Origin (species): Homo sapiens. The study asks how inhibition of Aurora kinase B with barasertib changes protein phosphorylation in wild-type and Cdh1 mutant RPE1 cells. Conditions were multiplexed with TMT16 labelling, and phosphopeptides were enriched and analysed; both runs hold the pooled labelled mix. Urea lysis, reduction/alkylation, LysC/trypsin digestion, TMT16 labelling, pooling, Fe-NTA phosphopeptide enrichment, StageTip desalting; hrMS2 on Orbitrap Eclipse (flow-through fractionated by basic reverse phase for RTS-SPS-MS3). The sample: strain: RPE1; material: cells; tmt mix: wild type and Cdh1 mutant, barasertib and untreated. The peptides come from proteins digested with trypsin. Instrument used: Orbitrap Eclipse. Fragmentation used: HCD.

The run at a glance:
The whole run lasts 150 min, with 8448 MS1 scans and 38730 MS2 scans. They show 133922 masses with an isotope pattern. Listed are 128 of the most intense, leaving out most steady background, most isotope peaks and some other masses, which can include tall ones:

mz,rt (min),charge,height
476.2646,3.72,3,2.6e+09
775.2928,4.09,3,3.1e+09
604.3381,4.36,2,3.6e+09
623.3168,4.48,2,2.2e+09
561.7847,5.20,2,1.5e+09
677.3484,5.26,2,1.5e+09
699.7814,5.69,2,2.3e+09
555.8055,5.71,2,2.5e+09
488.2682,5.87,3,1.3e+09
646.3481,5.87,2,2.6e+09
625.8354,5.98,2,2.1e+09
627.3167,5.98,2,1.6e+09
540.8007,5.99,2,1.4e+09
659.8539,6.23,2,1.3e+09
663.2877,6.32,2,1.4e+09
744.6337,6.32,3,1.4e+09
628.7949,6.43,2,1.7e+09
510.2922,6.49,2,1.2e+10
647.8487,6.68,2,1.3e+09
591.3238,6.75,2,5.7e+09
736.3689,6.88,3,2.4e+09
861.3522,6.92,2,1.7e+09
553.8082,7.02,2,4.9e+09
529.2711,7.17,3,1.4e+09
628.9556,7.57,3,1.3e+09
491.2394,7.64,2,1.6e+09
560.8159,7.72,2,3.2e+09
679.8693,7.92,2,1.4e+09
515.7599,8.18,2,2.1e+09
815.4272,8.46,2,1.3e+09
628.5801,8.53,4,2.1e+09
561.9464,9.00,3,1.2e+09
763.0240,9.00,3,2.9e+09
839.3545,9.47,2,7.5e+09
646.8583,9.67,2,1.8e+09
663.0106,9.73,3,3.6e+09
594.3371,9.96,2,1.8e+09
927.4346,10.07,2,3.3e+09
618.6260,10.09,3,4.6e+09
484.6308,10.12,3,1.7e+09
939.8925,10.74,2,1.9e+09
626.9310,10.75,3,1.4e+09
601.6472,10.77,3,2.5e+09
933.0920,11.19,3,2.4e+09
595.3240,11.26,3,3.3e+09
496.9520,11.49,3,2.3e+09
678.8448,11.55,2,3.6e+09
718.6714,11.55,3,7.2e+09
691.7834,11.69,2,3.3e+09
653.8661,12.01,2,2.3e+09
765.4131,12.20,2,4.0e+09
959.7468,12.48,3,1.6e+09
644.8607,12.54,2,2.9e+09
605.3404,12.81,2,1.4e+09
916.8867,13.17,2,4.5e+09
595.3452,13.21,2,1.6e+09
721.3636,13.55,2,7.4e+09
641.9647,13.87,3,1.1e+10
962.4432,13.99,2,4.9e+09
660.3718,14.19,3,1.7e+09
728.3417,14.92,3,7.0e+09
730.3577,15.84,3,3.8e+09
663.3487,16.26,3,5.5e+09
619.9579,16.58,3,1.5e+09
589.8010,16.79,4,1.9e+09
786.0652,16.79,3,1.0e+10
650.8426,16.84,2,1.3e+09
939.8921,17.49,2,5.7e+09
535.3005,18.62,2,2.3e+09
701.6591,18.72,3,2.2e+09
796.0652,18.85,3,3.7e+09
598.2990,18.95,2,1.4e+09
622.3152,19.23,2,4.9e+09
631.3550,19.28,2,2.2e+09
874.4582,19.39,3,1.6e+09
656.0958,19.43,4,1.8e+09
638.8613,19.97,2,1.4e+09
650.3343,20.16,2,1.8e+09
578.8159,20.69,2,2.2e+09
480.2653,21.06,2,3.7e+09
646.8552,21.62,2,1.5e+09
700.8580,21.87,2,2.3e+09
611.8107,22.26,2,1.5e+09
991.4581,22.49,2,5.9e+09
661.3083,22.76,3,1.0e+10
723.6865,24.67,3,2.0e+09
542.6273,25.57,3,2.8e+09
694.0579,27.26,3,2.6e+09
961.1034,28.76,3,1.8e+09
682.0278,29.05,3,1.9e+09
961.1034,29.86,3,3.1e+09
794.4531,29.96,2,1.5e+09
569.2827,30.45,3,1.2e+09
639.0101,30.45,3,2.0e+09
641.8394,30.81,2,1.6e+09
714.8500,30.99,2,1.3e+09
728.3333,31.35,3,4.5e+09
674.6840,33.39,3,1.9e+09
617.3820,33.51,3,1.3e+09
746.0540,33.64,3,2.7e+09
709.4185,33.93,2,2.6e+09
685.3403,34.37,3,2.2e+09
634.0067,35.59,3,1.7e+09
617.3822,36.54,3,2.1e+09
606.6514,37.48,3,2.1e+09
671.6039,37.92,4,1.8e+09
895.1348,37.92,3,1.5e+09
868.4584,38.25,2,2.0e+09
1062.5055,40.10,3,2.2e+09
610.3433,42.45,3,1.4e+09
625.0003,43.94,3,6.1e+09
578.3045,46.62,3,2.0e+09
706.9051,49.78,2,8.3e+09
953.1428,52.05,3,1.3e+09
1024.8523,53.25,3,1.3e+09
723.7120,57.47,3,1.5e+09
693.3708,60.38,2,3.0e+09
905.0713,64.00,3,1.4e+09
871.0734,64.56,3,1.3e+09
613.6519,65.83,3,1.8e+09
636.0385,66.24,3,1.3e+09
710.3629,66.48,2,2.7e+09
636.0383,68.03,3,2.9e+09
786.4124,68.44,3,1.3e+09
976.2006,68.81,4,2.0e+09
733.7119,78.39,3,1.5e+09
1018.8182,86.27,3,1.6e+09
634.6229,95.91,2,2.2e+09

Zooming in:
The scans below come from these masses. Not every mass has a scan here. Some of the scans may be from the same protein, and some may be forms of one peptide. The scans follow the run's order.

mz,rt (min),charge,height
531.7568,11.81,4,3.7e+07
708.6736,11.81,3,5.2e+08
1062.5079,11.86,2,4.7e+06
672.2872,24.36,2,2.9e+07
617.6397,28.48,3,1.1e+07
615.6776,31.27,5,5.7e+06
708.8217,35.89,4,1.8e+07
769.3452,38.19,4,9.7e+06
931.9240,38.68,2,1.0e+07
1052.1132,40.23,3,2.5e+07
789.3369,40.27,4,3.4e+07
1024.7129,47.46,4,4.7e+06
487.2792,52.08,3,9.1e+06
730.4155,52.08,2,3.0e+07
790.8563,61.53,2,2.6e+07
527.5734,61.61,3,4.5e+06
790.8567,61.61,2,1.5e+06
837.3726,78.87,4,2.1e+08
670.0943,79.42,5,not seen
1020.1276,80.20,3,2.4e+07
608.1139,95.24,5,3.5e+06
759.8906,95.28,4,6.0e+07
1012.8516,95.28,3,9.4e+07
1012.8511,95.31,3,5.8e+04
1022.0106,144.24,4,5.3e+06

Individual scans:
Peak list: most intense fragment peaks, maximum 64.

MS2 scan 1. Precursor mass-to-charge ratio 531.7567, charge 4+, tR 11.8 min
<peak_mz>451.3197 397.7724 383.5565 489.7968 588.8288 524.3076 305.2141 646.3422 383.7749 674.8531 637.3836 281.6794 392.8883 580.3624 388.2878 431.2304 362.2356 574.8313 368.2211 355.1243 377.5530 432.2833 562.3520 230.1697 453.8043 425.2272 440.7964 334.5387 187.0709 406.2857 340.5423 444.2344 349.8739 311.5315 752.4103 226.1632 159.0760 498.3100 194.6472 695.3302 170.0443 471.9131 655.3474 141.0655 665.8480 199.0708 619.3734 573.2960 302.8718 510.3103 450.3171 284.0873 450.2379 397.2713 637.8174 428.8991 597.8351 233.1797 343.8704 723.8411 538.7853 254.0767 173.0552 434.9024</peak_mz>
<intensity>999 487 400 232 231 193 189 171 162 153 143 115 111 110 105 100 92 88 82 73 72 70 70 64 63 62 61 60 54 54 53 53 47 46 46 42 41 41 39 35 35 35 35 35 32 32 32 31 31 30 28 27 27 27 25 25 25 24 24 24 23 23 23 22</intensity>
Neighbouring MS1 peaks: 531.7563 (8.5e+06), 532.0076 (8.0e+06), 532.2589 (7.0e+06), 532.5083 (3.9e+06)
Assignments:
y1 451.3197
y1++ 226.1632
y2 580.3624
y3 637.3836
y4 752.4103
b1 362.2356
b2++ 397.7724
b4++ 538.7853
y2-H2O 562.3520
y2-H2O++ 281.6794
y3-H2O 619.3734
b3-H3PO4++ 432.2833
b4-H3PO4++ 489.7968
b5-H3PO4++ 573.2960
b6-H3PO4++ 637.8174
b7-H3PO4++ 695.3302
b8-H3PO4++ 723.8411
int GE-CO 159.0760
int DG 173.0552
int GE 187.0709
tag ion 305.2141
Matches:
  [TMTpro]-GK[TMTpro]S[Phospho]DS[Phospho]EDGEK[TMTpro] (near certain)

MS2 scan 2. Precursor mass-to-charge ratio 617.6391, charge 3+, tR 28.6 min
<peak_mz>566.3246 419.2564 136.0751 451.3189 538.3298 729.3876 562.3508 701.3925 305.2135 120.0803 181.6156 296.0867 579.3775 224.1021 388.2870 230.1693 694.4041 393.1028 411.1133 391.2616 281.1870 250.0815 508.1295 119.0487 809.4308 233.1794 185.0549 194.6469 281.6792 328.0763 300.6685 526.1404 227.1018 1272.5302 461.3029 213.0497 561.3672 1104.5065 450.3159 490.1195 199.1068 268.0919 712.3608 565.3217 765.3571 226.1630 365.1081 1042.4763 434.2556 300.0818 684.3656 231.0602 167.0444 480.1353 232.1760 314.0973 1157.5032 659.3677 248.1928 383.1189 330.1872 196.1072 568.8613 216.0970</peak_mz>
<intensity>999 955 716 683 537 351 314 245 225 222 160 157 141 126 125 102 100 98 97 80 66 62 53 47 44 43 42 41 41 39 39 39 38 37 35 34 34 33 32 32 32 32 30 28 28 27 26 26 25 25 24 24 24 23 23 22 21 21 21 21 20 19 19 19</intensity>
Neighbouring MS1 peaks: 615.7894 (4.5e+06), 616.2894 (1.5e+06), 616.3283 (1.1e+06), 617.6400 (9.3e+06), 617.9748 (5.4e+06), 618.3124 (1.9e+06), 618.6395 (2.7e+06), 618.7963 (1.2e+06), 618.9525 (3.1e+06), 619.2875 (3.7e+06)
Assignments:
y1 451.3189
y1++ 226.1630
y2 579.3775
y3 694.4041
y4 809.4308
b1 419.2564
b2 566.3246
b3 729.3876
b6 1042.4763
b7 1157.5032
b8 1272.5302
y2-H2O 561.3672
y2-NH3 562.3508
y2-NH3++ 281.6792
y7-H2O 1104.5065
b3-NH3 712.3608
a1 391.2616
a2 538.3298
a3 701.3925
int S[Dehydrated]D-H2O 167.0444
int S[Dehydrated]D 185.0549
int DD 231.0602
int ES[Dehydrated]D-H2O 296.0867
int S[Dehydrated]DD 300.0818
int ES[Dehydrated]D 314.0973
Imm-F 120.0803
Imm-Y 136.0751
tag ion 305.2135
Matches:
  [TMTpro]-NFYES[Dehydrated]DDDQK[TMTpro] (likely)
  [TMTpro]-NFYE[Dehydrated]SDDDQK[TMTpro] (long shot)
The doubt is over which residue is modified.

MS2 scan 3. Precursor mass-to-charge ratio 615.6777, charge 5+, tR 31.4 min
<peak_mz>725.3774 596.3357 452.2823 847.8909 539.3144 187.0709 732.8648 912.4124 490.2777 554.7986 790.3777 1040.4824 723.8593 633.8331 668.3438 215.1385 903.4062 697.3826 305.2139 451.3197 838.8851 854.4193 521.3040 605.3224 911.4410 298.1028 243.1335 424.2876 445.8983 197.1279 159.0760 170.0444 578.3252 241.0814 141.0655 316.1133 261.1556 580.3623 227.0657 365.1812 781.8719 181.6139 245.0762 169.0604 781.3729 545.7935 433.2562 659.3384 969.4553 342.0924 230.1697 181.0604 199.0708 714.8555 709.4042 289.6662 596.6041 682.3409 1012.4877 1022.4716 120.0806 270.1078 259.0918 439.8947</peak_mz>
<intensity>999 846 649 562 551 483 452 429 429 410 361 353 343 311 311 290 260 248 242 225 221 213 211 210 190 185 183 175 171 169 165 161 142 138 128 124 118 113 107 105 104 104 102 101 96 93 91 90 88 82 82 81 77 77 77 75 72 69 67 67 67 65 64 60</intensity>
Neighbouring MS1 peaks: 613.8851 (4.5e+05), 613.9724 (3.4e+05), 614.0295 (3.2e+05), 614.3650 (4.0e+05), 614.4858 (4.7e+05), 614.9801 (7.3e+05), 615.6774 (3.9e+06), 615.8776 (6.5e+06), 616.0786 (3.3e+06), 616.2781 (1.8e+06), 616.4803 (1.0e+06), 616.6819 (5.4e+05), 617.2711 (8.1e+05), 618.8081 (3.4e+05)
Assignments:
y1 451.3197
y2 580.3623
y3 709.4042
y4++ 433.2562
y5++ 490.2777
y6++ 554.7986
y7++ 605.3224
y8++ 633.8331
b1 452.2823
b2 539.3144
b3 596.3357
b4 725.3774
b5 854.4193
b6 911.4410
b7 1040.4824
y6-H2O++ 545.7935
y9-H3PO4++ 668.3438
y10-H3PO4++ 732.8648
y11-H3PO4++ 790.3777
y12-H3PO4++ 847.8909
y13-H3PO4++ 912.4124
b2-H2O 521.3040
b3-H2O 578.3252
b7-H2O 1022.4716
a1 424.2876
a4 697.3826
a7 1012.4877
int GT-H2O 141.0655
int GT 159.0760
int GE-H2O 169.0604
int GE 187.0709
int EI-CO 215.1385
int ED-H2O 227.0657
int EE-H2O 241.0814
int EI 243.1335
int ED 245.0762
int EE 259.0918
int GEE-H2O 298.1028
int GEE 316.1133
Imm-F 120.0806
tag ion 305.2139
Matches:
  [TMTpro]-FSGEEGEIEDDES[Phospho]GTENREEK[TMTpro] (near certain)

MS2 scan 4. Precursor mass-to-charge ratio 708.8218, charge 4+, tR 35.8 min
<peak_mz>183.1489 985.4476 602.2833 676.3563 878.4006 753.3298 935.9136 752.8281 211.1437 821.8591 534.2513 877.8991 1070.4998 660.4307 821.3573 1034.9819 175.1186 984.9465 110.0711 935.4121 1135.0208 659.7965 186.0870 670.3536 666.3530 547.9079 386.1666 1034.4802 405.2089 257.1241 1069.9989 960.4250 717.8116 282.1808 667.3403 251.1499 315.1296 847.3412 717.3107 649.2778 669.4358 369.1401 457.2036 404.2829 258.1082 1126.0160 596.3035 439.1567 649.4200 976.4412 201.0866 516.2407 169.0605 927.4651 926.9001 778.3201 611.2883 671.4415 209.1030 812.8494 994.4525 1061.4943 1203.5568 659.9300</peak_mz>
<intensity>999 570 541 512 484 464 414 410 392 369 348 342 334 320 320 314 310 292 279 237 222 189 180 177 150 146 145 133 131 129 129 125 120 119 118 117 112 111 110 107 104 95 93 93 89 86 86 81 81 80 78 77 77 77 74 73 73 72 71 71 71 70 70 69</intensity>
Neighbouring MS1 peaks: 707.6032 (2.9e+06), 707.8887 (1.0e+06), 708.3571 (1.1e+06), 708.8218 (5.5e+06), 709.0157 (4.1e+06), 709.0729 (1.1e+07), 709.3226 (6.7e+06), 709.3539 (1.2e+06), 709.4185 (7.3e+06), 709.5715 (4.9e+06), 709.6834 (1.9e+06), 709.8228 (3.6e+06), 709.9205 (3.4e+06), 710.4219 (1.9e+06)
Assignments: no assignments
Matches: unassigned

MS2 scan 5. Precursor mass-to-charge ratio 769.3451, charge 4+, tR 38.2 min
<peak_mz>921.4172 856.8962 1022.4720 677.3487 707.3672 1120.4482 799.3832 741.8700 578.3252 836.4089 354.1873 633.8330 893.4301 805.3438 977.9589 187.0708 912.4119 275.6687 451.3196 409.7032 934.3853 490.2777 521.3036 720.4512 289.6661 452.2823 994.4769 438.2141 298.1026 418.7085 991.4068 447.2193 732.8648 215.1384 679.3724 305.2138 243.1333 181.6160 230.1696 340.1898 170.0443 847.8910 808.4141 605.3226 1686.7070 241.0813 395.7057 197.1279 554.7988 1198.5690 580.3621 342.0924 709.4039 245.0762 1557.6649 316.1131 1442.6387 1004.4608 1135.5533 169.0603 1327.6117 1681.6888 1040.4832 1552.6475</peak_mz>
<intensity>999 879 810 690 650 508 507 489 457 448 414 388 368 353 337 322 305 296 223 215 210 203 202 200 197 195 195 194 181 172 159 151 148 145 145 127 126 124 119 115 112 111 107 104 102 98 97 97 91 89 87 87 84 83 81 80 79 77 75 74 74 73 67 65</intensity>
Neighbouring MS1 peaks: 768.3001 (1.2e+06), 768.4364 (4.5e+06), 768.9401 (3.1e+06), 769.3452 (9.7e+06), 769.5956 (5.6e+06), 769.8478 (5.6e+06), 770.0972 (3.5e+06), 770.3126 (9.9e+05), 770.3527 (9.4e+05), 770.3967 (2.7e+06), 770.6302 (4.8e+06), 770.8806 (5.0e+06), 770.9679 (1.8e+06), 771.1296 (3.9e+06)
Same neutral mass as scan 3, at another charge, but 7 min later. A modification may sit on another residue here, which would move the fragments between the two sites. Shared peaks include scan 3's b1, y1, y2, y3, y5++, y6++, y7++ and y8++.
Assignments:
y1 451.3196
y2 580.3621
y3 709.4039
y5++ 490.2777
y6++ 554.7988
y7++ 605.3226
y8++ 633.8330
y9++ 677.3487
y10++ 741.8700
y11++ 799.3832
y12++ 856.8962
y13++ 921.4172
y14++ 977.9589
b1 452.2823
b4 805.3438
b5 934.3853
b6 991.4068
b7 1120.4482
y10-H2O++ 732.8648
y12-H2O++ 847.8910
y13-H2O++ 912.4119
b2-H3PO4 521.3036
b3-H3PO4 578.3252
b4-H3PO4 707.3672
b5-H3PO4 836.4089
b6-H3PO4 893.4301
b7-H3PO4 1022.4720
b8-H3PO4 1135.5533
int GE-H2O 169.0603
int GE 187.0708
int EI-CO 215.1384
int EI 243.1333
int ED 245.0762
int GEE-H2O 298.1026
int GEE 316.1131
tag ion 305.2138
Matches:
  [TMTpro]-FS[Phospho]GEEGEIEDDESGTENREEK[TMTpro] (near certain)

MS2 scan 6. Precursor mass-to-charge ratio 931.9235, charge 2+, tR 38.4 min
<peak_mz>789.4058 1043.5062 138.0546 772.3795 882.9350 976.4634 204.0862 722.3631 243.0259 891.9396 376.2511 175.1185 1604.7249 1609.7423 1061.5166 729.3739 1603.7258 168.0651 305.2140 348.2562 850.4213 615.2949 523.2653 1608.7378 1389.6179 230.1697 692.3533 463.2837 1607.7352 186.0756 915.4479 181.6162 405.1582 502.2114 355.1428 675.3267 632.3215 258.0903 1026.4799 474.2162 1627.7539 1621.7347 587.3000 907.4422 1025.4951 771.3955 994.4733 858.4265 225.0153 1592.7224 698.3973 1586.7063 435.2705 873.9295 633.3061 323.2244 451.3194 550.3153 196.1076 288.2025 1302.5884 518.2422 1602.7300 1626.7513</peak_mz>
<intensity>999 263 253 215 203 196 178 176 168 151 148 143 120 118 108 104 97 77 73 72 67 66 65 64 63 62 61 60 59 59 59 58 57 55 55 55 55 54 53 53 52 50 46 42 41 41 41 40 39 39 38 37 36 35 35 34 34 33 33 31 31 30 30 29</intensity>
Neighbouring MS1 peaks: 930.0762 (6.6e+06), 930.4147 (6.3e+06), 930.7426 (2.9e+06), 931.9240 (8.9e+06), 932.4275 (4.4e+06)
Assignments:
y1 175.1185
y2 288.2025
y3 435.2705
y5 692.3533
y6 789.4058
b1 376.2511
b2 463.2837
b3 550.3153
b5 722.3631
b6 850.4213
b7 907.4422
y5-NH3 675.3267
y6-NH3 772.3795
y7-H3PO4 858.4265
y8-H3PO4 915.4479
y9-H3PO4 1043.5062
y12-H3PO4 1302.5884
y13-H3PO4 1389.6179
b8-H3PO4 976.4634
a1 348.2562
parent-H3PO4++ 882.9350
int PC[Carbamidomethyl] 258.0903
int PPC[Carbamidomethyl] 355.1428
int PC[Carbamidomethyl]F 405.1582
int PPC[Carbamidomethyl]F 502.2114
int PC[Carbamidomethyl]FL 518.2422
int PPC[Carbamidomethyl]FL 615.2949
tag ion 305.2140
Matches:
  [TMTpro]-ASSGDQGS[Phospho]PPC[Carbamidomethyl]FLR (near certain)

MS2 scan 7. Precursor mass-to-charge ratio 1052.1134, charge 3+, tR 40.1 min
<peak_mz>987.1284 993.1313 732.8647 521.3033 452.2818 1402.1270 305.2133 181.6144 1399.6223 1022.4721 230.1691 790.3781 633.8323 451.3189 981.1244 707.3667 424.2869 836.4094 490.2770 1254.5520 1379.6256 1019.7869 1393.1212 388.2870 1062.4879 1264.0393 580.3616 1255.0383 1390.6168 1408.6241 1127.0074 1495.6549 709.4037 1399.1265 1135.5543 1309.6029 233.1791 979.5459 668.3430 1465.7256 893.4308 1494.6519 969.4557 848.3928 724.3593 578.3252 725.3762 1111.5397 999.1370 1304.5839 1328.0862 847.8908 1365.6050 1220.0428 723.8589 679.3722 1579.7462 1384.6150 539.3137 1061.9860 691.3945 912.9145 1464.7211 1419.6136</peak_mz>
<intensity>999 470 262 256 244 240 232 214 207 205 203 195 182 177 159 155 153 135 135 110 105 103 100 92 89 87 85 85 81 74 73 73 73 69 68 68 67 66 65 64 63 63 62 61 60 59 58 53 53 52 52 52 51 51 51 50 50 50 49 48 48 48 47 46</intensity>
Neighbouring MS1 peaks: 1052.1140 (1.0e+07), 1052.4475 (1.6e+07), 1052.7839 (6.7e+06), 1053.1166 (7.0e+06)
Relative to scan 3, the neutral mass is about 79.97 Da heavier. Recurring here: scan 3's b1, y1, y2, y3, y5++ and y8++.
Assignments:
y1 451.3189
y2 580.3616
y3 709.4037
y5 979.5459
y5++ 490.2770
y8++ 633.8323
b1 452.2818
y3-H2O 691.3945
y9-H3PO4++ 668.3430
y10-H3PO4 1464.7211
y10-H3PO4++ 732.8647
y11-H3PO4 1579.7462
y11-H3PO4++ 790.3781
y12-H3PO4++ 847.8908
y16-H3PO4++ 1061.9860
b2-H3PO4 521.3033
b3-H3PO4 578.3252
b4-H3PO4 707.3667
b5-H3PO4 836.4094
b6-H3PO4 893.4308
b7-H3PO4 1022.4721
b8-H3PO4 1135.5543
b10-H3PO4 1379.6256
b11-H3PO4 1494.6519
a1 424.2869
tag ion 305.2133
y12-H3PO4++ iso1 848.3928
y16-H3PO4++ iso1 1062.4879
y10-H3PO4 iso1 1465.7256
b11-H3PO4 iso1 1495.6549
Matches:
  [TMTpro]-FS[Phospho]GEEGEIEDDES[Phospho]GTENREEK[TMTpro] (very likely)

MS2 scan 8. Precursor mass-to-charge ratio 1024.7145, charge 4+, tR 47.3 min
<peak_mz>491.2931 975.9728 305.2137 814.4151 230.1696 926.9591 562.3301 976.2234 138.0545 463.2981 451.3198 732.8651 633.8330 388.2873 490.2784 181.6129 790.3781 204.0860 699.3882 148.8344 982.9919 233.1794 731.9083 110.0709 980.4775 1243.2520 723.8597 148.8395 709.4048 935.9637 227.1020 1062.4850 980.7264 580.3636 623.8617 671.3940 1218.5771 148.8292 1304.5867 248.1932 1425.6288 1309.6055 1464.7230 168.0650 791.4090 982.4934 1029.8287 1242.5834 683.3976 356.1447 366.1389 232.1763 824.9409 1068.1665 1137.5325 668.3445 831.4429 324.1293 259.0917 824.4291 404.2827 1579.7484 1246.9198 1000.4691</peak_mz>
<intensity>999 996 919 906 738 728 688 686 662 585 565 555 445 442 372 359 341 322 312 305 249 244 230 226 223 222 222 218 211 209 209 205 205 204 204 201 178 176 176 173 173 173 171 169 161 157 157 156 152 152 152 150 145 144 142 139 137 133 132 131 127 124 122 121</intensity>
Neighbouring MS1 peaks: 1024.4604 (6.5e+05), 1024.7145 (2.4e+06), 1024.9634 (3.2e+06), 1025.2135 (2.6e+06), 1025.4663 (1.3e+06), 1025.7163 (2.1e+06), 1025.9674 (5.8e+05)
Against scan 7, this peptide measures about 941.51 Da heavier. Shared peaks include that scan's y1, y2, y3, y5++ and y8++.
Assignments:
y1 451.3198
y2 580.3636
y3 709.4048
y5++ 490.2784
y8++ 633.8330
b1 491.2931
b2 562.3301
b3 699.3882
b4 814.4151
b5++ 623.8617
y9-H3PO4++ 668.3445
y10-H3PO4 1464.7230
y10-H3PO4++ 732.8651
y11-H3PO4 1579.7484
y11-H3PO4++ 790.3781
b7-H3PO4++ 731.9083
b9-H3PO4++ 824.9409
b12-H3PO4++ 982.4934
b16-H3PO4++ 1218.5771
a1 463.2981
a3 671.3940
int EE 259.0917
int AHD 324.1293
Imm-H 110.0709
tag ion 305.2137
b12-H3PO4++ iso1 982.9919
Matches:
  [TMTpro]-WAHDK[TMTpro]FS[Phospho]GEEGEIEDDES[Phospho]GTENREEK[TMTpro] (very likely)
  [TMTpro]-WAHDK[TMTpro]FS[Phospho]GEEGEIEDDESGT[Phospho]ENREEK[TMTpro] (long shot)
The doubt is over which residue is modified.

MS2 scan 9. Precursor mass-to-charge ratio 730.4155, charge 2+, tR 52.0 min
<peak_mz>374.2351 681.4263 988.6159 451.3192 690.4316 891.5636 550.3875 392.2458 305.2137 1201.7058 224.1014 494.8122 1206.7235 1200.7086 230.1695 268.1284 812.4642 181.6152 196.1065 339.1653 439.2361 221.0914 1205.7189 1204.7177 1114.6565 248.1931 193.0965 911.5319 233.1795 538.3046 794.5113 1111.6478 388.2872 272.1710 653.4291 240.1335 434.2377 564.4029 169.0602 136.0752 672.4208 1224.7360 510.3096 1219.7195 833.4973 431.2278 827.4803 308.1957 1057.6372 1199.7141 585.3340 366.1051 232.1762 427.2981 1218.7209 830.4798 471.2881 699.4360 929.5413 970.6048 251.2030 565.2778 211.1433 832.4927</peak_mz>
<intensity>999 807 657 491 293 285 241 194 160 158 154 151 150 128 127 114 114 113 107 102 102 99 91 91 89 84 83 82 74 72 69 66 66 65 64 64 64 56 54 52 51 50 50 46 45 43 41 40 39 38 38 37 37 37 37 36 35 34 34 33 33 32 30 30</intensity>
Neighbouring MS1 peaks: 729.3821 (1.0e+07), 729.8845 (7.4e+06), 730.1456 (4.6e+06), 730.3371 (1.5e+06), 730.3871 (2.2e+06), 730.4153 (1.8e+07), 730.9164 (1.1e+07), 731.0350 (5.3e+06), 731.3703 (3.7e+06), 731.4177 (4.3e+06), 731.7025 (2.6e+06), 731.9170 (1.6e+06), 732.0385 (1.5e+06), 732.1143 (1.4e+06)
Assignments:
y1 451.3192
y2 550.3875
y3 681.4263
y4 794.5113
y5 891.5636
y6 988.6159
y6++ 494.8122
b2-H3PO4 471.2881
b5-H3PO4 812.4642
b6-H3PO4 911.5319
int PPL 308.1957
int PPLM 439.2361
int PPLMV 538.3046
tag ion 305.2137
Matches:
  [TMTpro]-S[Phospho]PPLMVK[TMTpro] (near certain)

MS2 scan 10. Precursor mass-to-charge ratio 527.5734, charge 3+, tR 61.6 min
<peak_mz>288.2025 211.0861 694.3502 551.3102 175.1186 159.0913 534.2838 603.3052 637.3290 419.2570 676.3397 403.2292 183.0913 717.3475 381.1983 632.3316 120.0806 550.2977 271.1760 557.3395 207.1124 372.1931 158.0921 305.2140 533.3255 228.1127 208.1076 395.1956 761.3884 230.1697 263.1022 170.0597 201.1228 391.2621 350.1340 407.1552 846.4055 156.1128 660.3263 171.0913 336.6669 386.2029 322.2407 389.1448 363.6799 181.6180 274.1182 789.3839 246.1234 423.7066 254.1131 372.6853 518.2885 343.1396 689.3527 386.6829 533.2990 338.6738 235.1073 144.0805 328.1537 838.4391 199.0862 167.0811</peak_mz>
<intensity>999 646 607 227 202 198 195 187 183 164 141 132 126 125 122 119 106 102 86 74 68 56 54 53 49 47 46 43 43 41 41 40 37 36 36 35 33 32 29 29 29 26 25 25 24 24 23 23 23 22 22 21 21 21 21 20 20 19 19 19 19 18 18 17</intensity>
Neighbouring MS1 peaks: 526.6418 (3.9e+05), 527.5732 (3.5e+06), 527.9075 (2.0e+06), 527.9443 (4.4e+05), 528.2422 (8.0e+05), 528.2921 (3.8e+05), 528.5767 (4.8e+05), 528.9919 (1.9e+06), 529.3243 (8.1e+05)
Assignments:
y1 175.1186
y2 288.2025
y3 403.2292
y4 550.2977
y5 637.3290
y6 694.3502
b1 419.2570
b2 534.2838
y1-NH3 158.0921
y2-NH3 271.1760
y3-NH3 386.2029
y6-H2O 676.3397
y6-H2O++ 338.6738
b3-H3PO4 603.3052
b4-H3PO4 789.3839
b5-H3PO4 846.4055
a1 391.2621
int SF-CO 207.1124
int SF 235.1073
int FD 263.1022
int SFD 350.1340
int GSFD 407.1552
Imm-F 120.0806
Imm-W 159.0913
tag ion 305.2140
Matches:
  [TMTpro]-NDS[Phospho]WGSFDLR (near certain)

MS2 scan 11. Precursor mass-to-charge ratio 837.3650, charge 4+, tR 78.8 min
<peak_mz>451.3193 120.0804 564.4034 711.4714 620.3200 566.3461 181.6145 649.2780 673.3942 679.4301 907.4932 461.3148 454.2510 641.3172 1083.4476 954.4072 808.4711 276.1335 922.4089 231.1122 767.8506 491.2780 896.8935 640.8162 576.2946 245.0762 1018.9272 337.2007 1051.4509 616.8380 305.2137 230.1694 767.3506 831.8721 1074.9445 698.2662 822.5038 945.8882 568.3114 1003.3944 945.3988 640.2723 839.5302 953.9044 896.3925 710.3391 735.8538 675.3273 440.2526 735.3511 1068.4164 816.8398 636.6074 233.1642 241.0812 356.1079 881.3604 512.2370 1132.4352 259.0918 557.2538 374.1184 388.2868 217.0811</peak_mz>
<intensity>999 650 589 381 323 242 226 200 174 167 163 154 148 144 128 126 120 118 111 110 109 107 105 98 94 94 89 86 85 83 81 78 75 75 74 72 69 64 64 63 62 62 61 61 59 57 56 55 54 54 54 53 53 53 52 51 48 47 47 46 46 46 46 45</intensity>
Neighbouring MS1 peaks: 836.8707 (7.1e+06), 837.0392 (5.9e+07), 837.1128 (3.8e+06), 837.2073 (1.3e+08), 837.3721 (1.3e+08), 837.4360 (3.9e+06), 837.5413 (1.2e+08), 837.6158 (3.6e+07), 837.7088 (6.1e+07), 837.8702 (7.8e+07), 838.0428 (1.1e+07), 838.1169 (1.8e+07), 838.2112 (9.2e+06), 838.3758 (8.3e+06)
Assignments:
y1 451.3193
y2 564.4034
y3 711.4714
y4 839.5302
b1 461.3148
b3 673.3942
b3++ 337.2007
b5 907.4932
b5++ 454.2510
b7++ 576.2946
b8++ 640.8162
y4-NH3 822.5038
b9-H3PO4++ 675.3273
int DE-CO 217.0811
int EE-H2O 241.0812
int DE 245.0762
int EE 259.0918
int FQ 276.1335
int DEE-H2O 356.1079
int DEE 374.1184
Imm-F 120.0804
tag ion 305.2137
b8++ iso1 641.3172
Matches:
  [TMTpro]-RPDYAPM[Oxidation]ES[Phospho]S[Phospho]DEEDEEFQFIK[TMTpro] (near certain)

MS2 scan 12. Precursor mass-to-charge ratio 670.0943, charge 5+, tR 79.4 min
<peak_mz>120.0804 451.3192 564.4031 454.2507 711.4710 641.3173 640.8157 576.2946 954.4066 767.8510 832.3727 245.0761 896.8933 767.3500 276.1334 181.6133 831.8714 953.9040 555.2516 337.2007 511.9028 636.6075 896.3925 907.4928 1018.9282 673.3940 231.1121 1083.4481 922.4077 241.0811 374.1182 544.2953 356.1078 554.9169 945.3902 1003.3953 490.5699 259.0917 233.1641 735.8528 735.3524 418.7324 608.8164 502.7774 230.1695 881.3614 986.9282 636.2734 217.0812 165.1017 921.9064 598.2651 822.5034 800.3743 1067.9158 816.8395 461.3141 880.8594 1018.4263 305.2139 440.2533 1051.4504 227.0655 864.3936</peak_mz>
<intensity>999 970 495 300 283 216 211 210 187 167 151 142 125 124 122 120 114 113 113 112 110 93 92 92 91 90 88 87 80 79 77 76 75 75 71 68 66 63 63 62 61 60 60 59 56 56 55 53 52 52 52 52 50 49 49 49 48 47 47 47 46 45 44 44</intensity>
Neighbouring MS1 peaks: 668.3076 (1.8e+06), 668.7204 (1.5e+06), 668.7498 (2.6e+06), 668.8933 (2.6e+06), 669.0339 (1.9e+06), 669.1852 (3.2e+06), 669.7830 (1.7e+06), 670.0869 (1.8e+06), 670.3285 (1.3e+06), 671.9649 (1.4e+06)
The same neutral mass as scan 11, in a different charge state. Shared peaks include scan 11's b3++, b5, b5++, b7++, b8++, y1, y2 and y3.
Assignments:
y1 451.3192
y2 564.4031
y3 711.4710
b1 461.3141
b3 673.3940
b3++ 337.2007
b4++ 418.7324
b5 907.4928
b5++ 454.2507
b6++ 502.7774
b7++ 576.2946
b8++ 640.8157
y4-NH3 822.5034
b12-H3PO4++ 880.8594
b13-H3PO4++ 945.3902
int DE-CO 217.0812
int DE-H2O 227.0655
int EE-H2O 241.0811
int DE 245.0761
int EE 259.0917
int FQ 276.1334
int DEE-H2O 356.1078
int DEE 374.1182
Imm-F 120.0804
tag ion 305.2139
b8++ iso1 641.3173
b12-H3PO4++ iso1 881.3614
Matches:
  [TMTpro]-RPDYAPM[Oxidation]ES[Phospho]S[Phospho]DEEDEEFQFIK[TMTpro] (near certain)

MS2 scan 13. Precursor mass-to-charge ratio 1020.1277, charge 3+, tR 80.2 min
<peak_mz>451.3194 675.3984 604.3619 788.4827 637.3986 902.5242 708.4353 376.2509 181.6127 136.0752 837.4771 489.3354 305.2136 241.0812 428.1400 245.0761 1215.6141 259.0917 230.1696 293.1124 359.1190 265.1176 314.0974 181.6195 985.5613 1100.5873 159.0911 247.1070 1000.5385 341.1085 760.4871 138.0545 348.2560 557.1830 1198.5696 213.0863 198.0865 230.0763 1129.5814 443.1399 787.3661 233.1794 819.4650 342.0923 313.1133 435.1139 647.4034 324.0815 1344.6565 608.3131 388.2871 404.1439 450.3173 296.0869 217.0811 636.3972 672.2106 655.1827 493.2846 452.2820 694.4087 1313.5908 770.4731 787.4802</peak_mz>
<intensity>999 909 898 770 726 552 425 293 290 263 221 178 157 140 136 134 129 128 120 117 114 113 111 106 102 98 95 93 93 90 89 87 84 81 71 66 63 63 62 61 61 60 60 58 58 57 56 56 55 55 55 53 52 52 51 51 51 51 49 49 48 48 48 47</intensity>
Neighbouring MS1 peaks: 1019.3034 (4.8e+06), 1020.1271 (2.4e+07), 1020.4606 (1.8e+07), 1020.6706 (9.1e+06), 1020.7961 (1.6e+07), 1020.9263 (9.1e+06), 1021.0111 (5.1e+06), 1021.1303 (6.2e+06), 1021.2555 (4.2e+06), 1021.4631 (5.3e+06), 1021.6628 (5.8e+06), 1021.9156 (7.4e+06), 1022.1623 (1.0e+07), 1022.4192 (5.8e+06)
Assignments:
y1 451.3194
y2 637.3986
y3 708.4353
y4 837.4771
y5 1000.5385
y6 1129.5814
b1 376.2509
b2 489.3354
b3 604.3619
b4 675.3984
b5 788.4827
b6 902.5242
b8 1198.5696
b9 1313.5908
y4-H2O 819.4650
b5-H2O 770.4731
b7-H3PO4 985.5613
b8-H3PO4 1100.5873
b9-H3PO4 1215.6141
b10-H3PO4 1344.6565
a1 348.2560
a4 647.4034
a5 760.4871
int DE-CO 217.0811
int ND 230.0763
int EE-H2O 241.0812
int DE 245.0761
int EE 259.0917
int EY-CO 265.1176
int EY 293.1124
int DEN-H2O 341.1085
int DEN 359.1190
Imm-Y 136.0752
Imm-W 159.0911
tag ion 305.2136
Matches:
  [TMTpro]-ALDALNT[Phospho]DDENDEEEYEAWK[TMTpro] (near certain)

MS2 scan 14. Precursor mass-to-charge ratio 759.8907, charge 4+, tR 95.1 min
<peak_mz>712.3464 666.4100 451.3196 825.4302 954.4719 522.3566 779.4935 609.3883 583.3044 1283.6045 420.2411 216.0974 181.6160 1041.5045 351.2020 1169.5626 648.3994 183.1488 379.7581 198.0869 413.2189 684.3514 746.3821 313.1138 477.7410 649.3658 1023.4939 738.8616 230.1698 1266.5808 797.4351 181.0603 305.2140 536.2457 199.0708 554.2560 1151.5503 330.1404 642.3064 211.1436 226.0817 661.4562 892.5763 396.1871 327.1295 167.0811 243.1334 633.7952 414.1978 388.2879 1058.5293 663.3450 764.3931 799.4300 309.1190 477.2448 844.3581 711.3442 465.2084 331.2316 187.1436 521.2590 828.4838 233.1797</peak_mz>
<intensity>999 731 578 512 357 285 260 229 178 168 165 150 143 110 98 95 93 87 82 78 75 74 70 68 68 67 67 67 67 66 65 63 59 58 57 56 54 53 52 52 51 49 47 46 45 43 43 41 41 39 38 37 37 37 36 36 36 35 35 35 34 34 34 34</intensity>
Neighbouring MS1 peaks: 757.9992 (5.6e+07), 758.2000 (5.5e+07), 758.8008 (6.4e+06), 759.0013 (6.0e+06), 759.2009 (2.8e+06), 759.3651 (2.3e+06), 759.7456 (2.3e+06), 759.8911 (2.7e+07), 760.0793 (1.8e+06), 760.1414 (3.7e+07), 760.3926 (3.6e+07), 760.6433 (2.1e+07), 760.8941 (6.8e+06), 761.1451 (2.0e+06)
Assignments:
y1 451.3196
y2 522.3566
y3 609.3883
y4 666.4100
y5 779.4935
y6 892.5763
b1 420.2411
b2 583.3044
b3 712.3464
b4 825.4302
b5 954.4719
b6 1041.5045
b7 1169.5626
b8 1283.6045
y4-H2O 648.3994
y14-H3PO4++ 828.4838
b6-H2O 1023.4939
b7-H2O 1151.5503
b8-NH3 1266.5808
a3 684.3514
a4 797.4351
int PL-CO 183.1488
int SQ-H2O 198.0869
int PL 211.1436
int SQ 216.0974
int EI 243.1334
int SQN 330.1404
int PTNT 414.1978
tag ion 305.2140
Matches:
  [TMTpro]-DYEIESQNPLAS[Phospho]PTNTLLGSAK[TMTpro] (very likely)
  [TMTpro]-DYEIESQNPLASPT[Phospho]NTLLGSAK[TMTpro] (long shot)
  [TMTpro]-DYEIESQNPLASPTNT[Phospho]LLGSAK[TMTpro] (long shot)
The doubt is over which residue is modified.

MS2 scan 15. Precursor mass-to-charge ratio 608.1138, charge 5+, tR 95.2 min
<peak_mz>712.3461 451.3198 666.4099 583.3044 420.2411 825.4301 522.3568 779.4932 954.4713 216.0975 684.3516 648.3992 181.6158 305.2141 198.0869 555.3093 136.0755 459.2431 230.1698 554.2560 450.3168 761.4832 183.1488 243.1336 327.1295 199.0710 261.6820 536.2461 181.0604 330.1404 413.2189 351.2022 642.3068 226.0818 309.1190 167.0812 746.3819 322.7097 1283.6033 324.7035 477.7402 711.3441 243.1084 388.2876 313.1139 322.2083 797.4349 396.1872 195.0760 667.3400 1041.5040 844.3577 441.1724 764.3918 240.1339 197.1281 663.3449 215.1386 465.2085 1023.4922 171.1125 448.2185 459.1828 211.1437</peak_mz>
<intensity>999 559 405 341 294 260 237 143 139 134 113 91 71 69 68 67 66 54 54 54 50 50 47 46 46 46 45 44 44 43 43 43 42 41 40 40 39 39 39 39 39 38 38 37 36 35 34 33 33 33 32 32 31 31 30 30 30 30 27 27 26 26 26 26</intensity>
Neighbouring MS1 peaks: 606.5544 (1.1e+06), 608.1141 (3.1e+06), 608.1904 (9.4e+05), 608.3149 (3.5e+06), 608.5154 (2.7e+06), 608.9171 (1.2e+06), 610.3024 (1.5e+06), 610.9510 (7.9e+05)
The same neutral mass as scan 14, at another charge and at about the same time. Recurring here: that scan's b4, b5, b6, b8, y1, y2, y4 and y5.
Assignments:
y1 451.3198
y2 522.3568
y2++ 261.6820
y4 666.4099
y5 779.4932
b1 420.2411
b2 583.3044
b3 712.3461
b4 825.4301
b5 954.4713
b6 1041.5040
b8 1283.6033
y4-H2O 648.3992
y4-H2O++ 324.7035
y5-H2O 761.4832
b6-H2O 1023.4922
a2 555.3093
a3 684.3516
a4 797.4349
int LG 171.1125
int PL-CO 183.1488
int TL-H2O 197.1281
int SQ-H2O 198.0869
int PL 211.1437
int TL 215.1386
int SQ 216.0975
int QN 243.1084
int EI 243.1336
int SQN 330.1404
int ESQN 459.1828
Imm-Y 136.0755
tag ion 305.2141
Matches:
  [TMTpro]-DYEIESQNPLAS[Phospho]PTNTLLGSAK[TMTpro] (likely)
  [TMTpro]-DYEIESQNPLASPTNT[Phospho]LLGSAK[TMTpro] (long shot)
  [TMTpro]-DYEIESQNPLASPT[Phospho]NTLLGSAK[TMTpro] (long shot)
The doubt is over which residue is modified.

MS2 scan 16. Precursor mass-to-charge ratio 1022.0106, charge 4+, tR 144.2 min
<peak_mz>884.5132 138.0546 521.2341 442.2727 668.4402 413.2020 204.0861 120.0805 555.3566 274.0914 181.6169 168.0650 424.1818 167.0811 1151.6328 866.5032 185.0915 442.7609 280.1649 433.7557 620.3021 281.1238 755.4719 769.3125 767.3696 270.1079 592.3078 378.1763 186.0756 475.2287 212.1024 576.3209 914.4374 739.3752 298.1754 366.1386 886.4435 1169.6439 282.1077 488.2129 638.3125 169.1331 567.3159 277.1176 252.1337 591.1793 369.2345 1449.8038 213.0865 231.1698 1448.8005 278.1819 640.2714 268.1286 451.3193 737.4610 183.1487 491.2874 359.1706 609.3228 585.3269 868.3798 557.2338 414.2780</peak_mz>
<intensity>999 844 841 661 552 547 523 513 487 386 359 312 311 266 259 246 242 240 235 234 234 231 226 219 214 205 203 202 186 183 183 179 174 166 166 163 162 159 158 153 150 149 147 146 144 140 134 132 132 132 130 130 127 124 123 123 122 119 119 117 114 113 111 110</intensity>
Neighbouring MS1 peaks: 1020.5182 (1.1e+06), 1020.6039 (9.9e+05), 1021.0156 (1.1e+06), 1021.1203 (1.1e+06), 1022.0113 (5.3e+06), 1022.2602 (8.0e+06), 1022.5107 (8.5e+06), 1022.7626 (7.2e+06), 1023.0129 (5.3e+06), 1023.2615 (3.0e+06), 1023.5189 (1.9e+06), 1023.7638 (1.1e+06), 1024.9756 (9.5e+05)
Assignments:
y2 231.1698
b1 442.2727
b2 555.3566
b2++ 278.1819
b3 668.4402
b4 755.4719
b5 884.5132
b5++ 442.7609
b6++ 491.2874
b8 1169.6439
b8++ 585.3269
b4-H2O 737.4610
b4-H2O++ 369.2345
b5-H2O 866.5032
b5-H2O++ 433.7557
b8-H2O 1151.6328
b8-H2O++ 576.3209
b11-H2O 1448.8005
a1 414.2780
int GPG 212.1024
int PPG 252.1337
int PGD 270.1079
int PLS-H2O 280.1649
int PLS 298.1754
int PNF 359.1706
int PSLD 413.2020
int PGPGD 424.1818
int PNFE 488.2129
int PPGPGD 521.2341
int PDS[Phospho]PN 591.1793
int PSLDPV 609.3228
Imm-F 120.0805
b11-H2O iso1 1449.8038
Matches:
  [TMTpro]-HLLSEPSTPLSPPGPGDVFFPSLDPVPDS[Phospho]PNFEVI (long shot)
  [TMTpro]-HLLSEPSTPLS[Phospho]PPGPGDVFFPSLDPVPDSPNFEVI (long shot)
The doubt is over which residue is modified.

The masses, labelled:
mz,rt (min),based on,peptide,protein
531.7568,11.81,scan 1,[TMTpro]-GK[TMTpro]S[Phospho]DS[Phospho]EDGEK[TMTpro],AP3B1
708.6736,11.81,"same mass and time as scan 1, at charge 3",[TMTpro]-GK[TMTpro]S[Phospho]DS[Phospho]EDGEK[TMTpro],AP3B1
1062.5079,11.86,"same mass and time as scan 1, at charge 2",[TMTpro]-GK[TMTpro]S[Phospho]DS[Phospho]EDGEK[TMTpro],AP3B1
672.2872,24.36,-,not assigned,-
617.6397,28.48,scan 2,[TMTpro]-NFYES[Dehydrated]DDDQK[TMTpro] (site uncertain),AP3B1
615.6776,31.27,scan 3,[TMTpro]-FSGEEGEIEDDES[Phospho]GTENREEK[TMTpro],THRAP3
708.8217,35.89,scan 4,not assigned,-
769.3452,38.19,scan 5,[TMTpro]-FS[Phospho]GEEGEIEDDESGTENREEK[TMTpro],THRAP3
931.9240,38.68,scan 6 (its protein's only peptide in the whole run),[TMTpro]-ASSGDQGS[Phospho]PPC[Carbamidomethyl]FLR,OBSL1 (rests on one peptide)
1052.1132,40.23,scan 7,[TMTpro]-FS[Phospho]GEEGEIEDDES[Phospho]GTENREEK[TMTpro],THRAP3
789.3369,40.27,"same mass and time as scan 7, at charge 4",[TMTpro]-FS[Phospho]GEEGEIEDDES[Phospho]GTENREEK[TMTpro],THRAP3
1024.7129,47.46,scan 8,[TMTpro]-WAHDK[TMTpro]FS[Phospho]GEEGEIEDDES[Phospho]GTENREEK[TMTpro] (site uncertain),THRAP3
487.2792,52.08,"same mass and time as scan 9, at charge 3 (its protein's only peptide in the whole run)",[TMTpro]-S[Phospho]PPLMVK[TMTpro],ARHGAP24 (rests on one peptide)
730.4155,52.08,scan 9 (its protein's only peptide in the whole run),[TMTpro]-S[Phospho]PPLMVK[TMTpro],ARHGAP24 (rests on one peptide)
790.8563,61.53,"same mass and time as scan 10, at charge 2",[TMTpro]-NDS[Phospho]WGSFDLR,NUFIP2
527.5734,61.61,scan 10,[TMTpro]-NDS[Phospho]WGSFDLR,NUFIP2
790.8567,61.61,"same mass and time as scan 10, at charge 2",[TMTpro]-NDS[Phospho]WGSFDLR,NUFIP2
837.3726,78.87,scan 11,[TMTpro]-RPDYAPM[Oxidation]ES[Phospho]S[Phospho]DEEDEEFQFIK[TMTpro],MFAP1
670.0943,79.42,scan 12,[TMTpro]-RPDYAPM[Oxidation]ES[Phospho]S[Phospho]DEEDEEFQFIK[TMTpro],MFAP1
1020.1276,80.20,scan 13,[TMTpro]-ALDALNT[Phospho]DDENDEEEYEAWK[TMTpro],MFAP1
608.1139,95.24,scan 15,[TMTpro]-DYEIESQNPLAS[Phospho]PTNTLLGSAK[TMTpro] (site uncertain),NUFIP2
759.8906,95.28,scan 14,[TMTpro]-DYEIESQNPLAS[Phospho]PTNTLLGSAK[TMTpro] (site uncertain),NUFIP2
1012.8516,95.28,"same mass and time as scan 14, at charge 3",[TMTpro]-DYEIESQNPLAS[Phospho]PTNTLLGSAK[TMTpro] (site uncertain),NUFIP2
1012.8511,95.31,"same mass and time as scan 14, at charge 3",[TMTpro]-DYEIESQNPLAS[Phospho]PTNTLLGSAK[TMTpro] (site uncertain),NUFIP2
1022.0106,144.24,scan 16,[TMTpro]-HLLSEPSTPLSPPGPGDVFFPSLDPVPDS[Phospho]PNFEVI (only a guess),"VSIR, if the peptide is right"

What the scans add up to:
- Scans 1 and 2: 2 peptides of AP-3 complex subunit beta-1 (AP3B1, O00203). These scans cover residues 272-281 and 748-757 of its 1094 residues.
- Scans 3, 5, 7 and 8: 2 peptides of Thyroid hormone receptor-associated protein 3 (THRAP3, Q9Y2W1). These scans cover residues 922-947 of its 955 residues.
- Scans 10, 14 and 15: 2 peptides of FMR1-interacting protein NUFIP2 (NUFIP2, Q7Z417). These scans cover residues 618-639 and 650-659 of its 695 residues.
- Scans 11, 12 and 13: 2 peptides of Microfibrillar-associated protein 1 (MFAP1, P55081). These scans cover residues 44-64 and 261-280 of its 439 residues.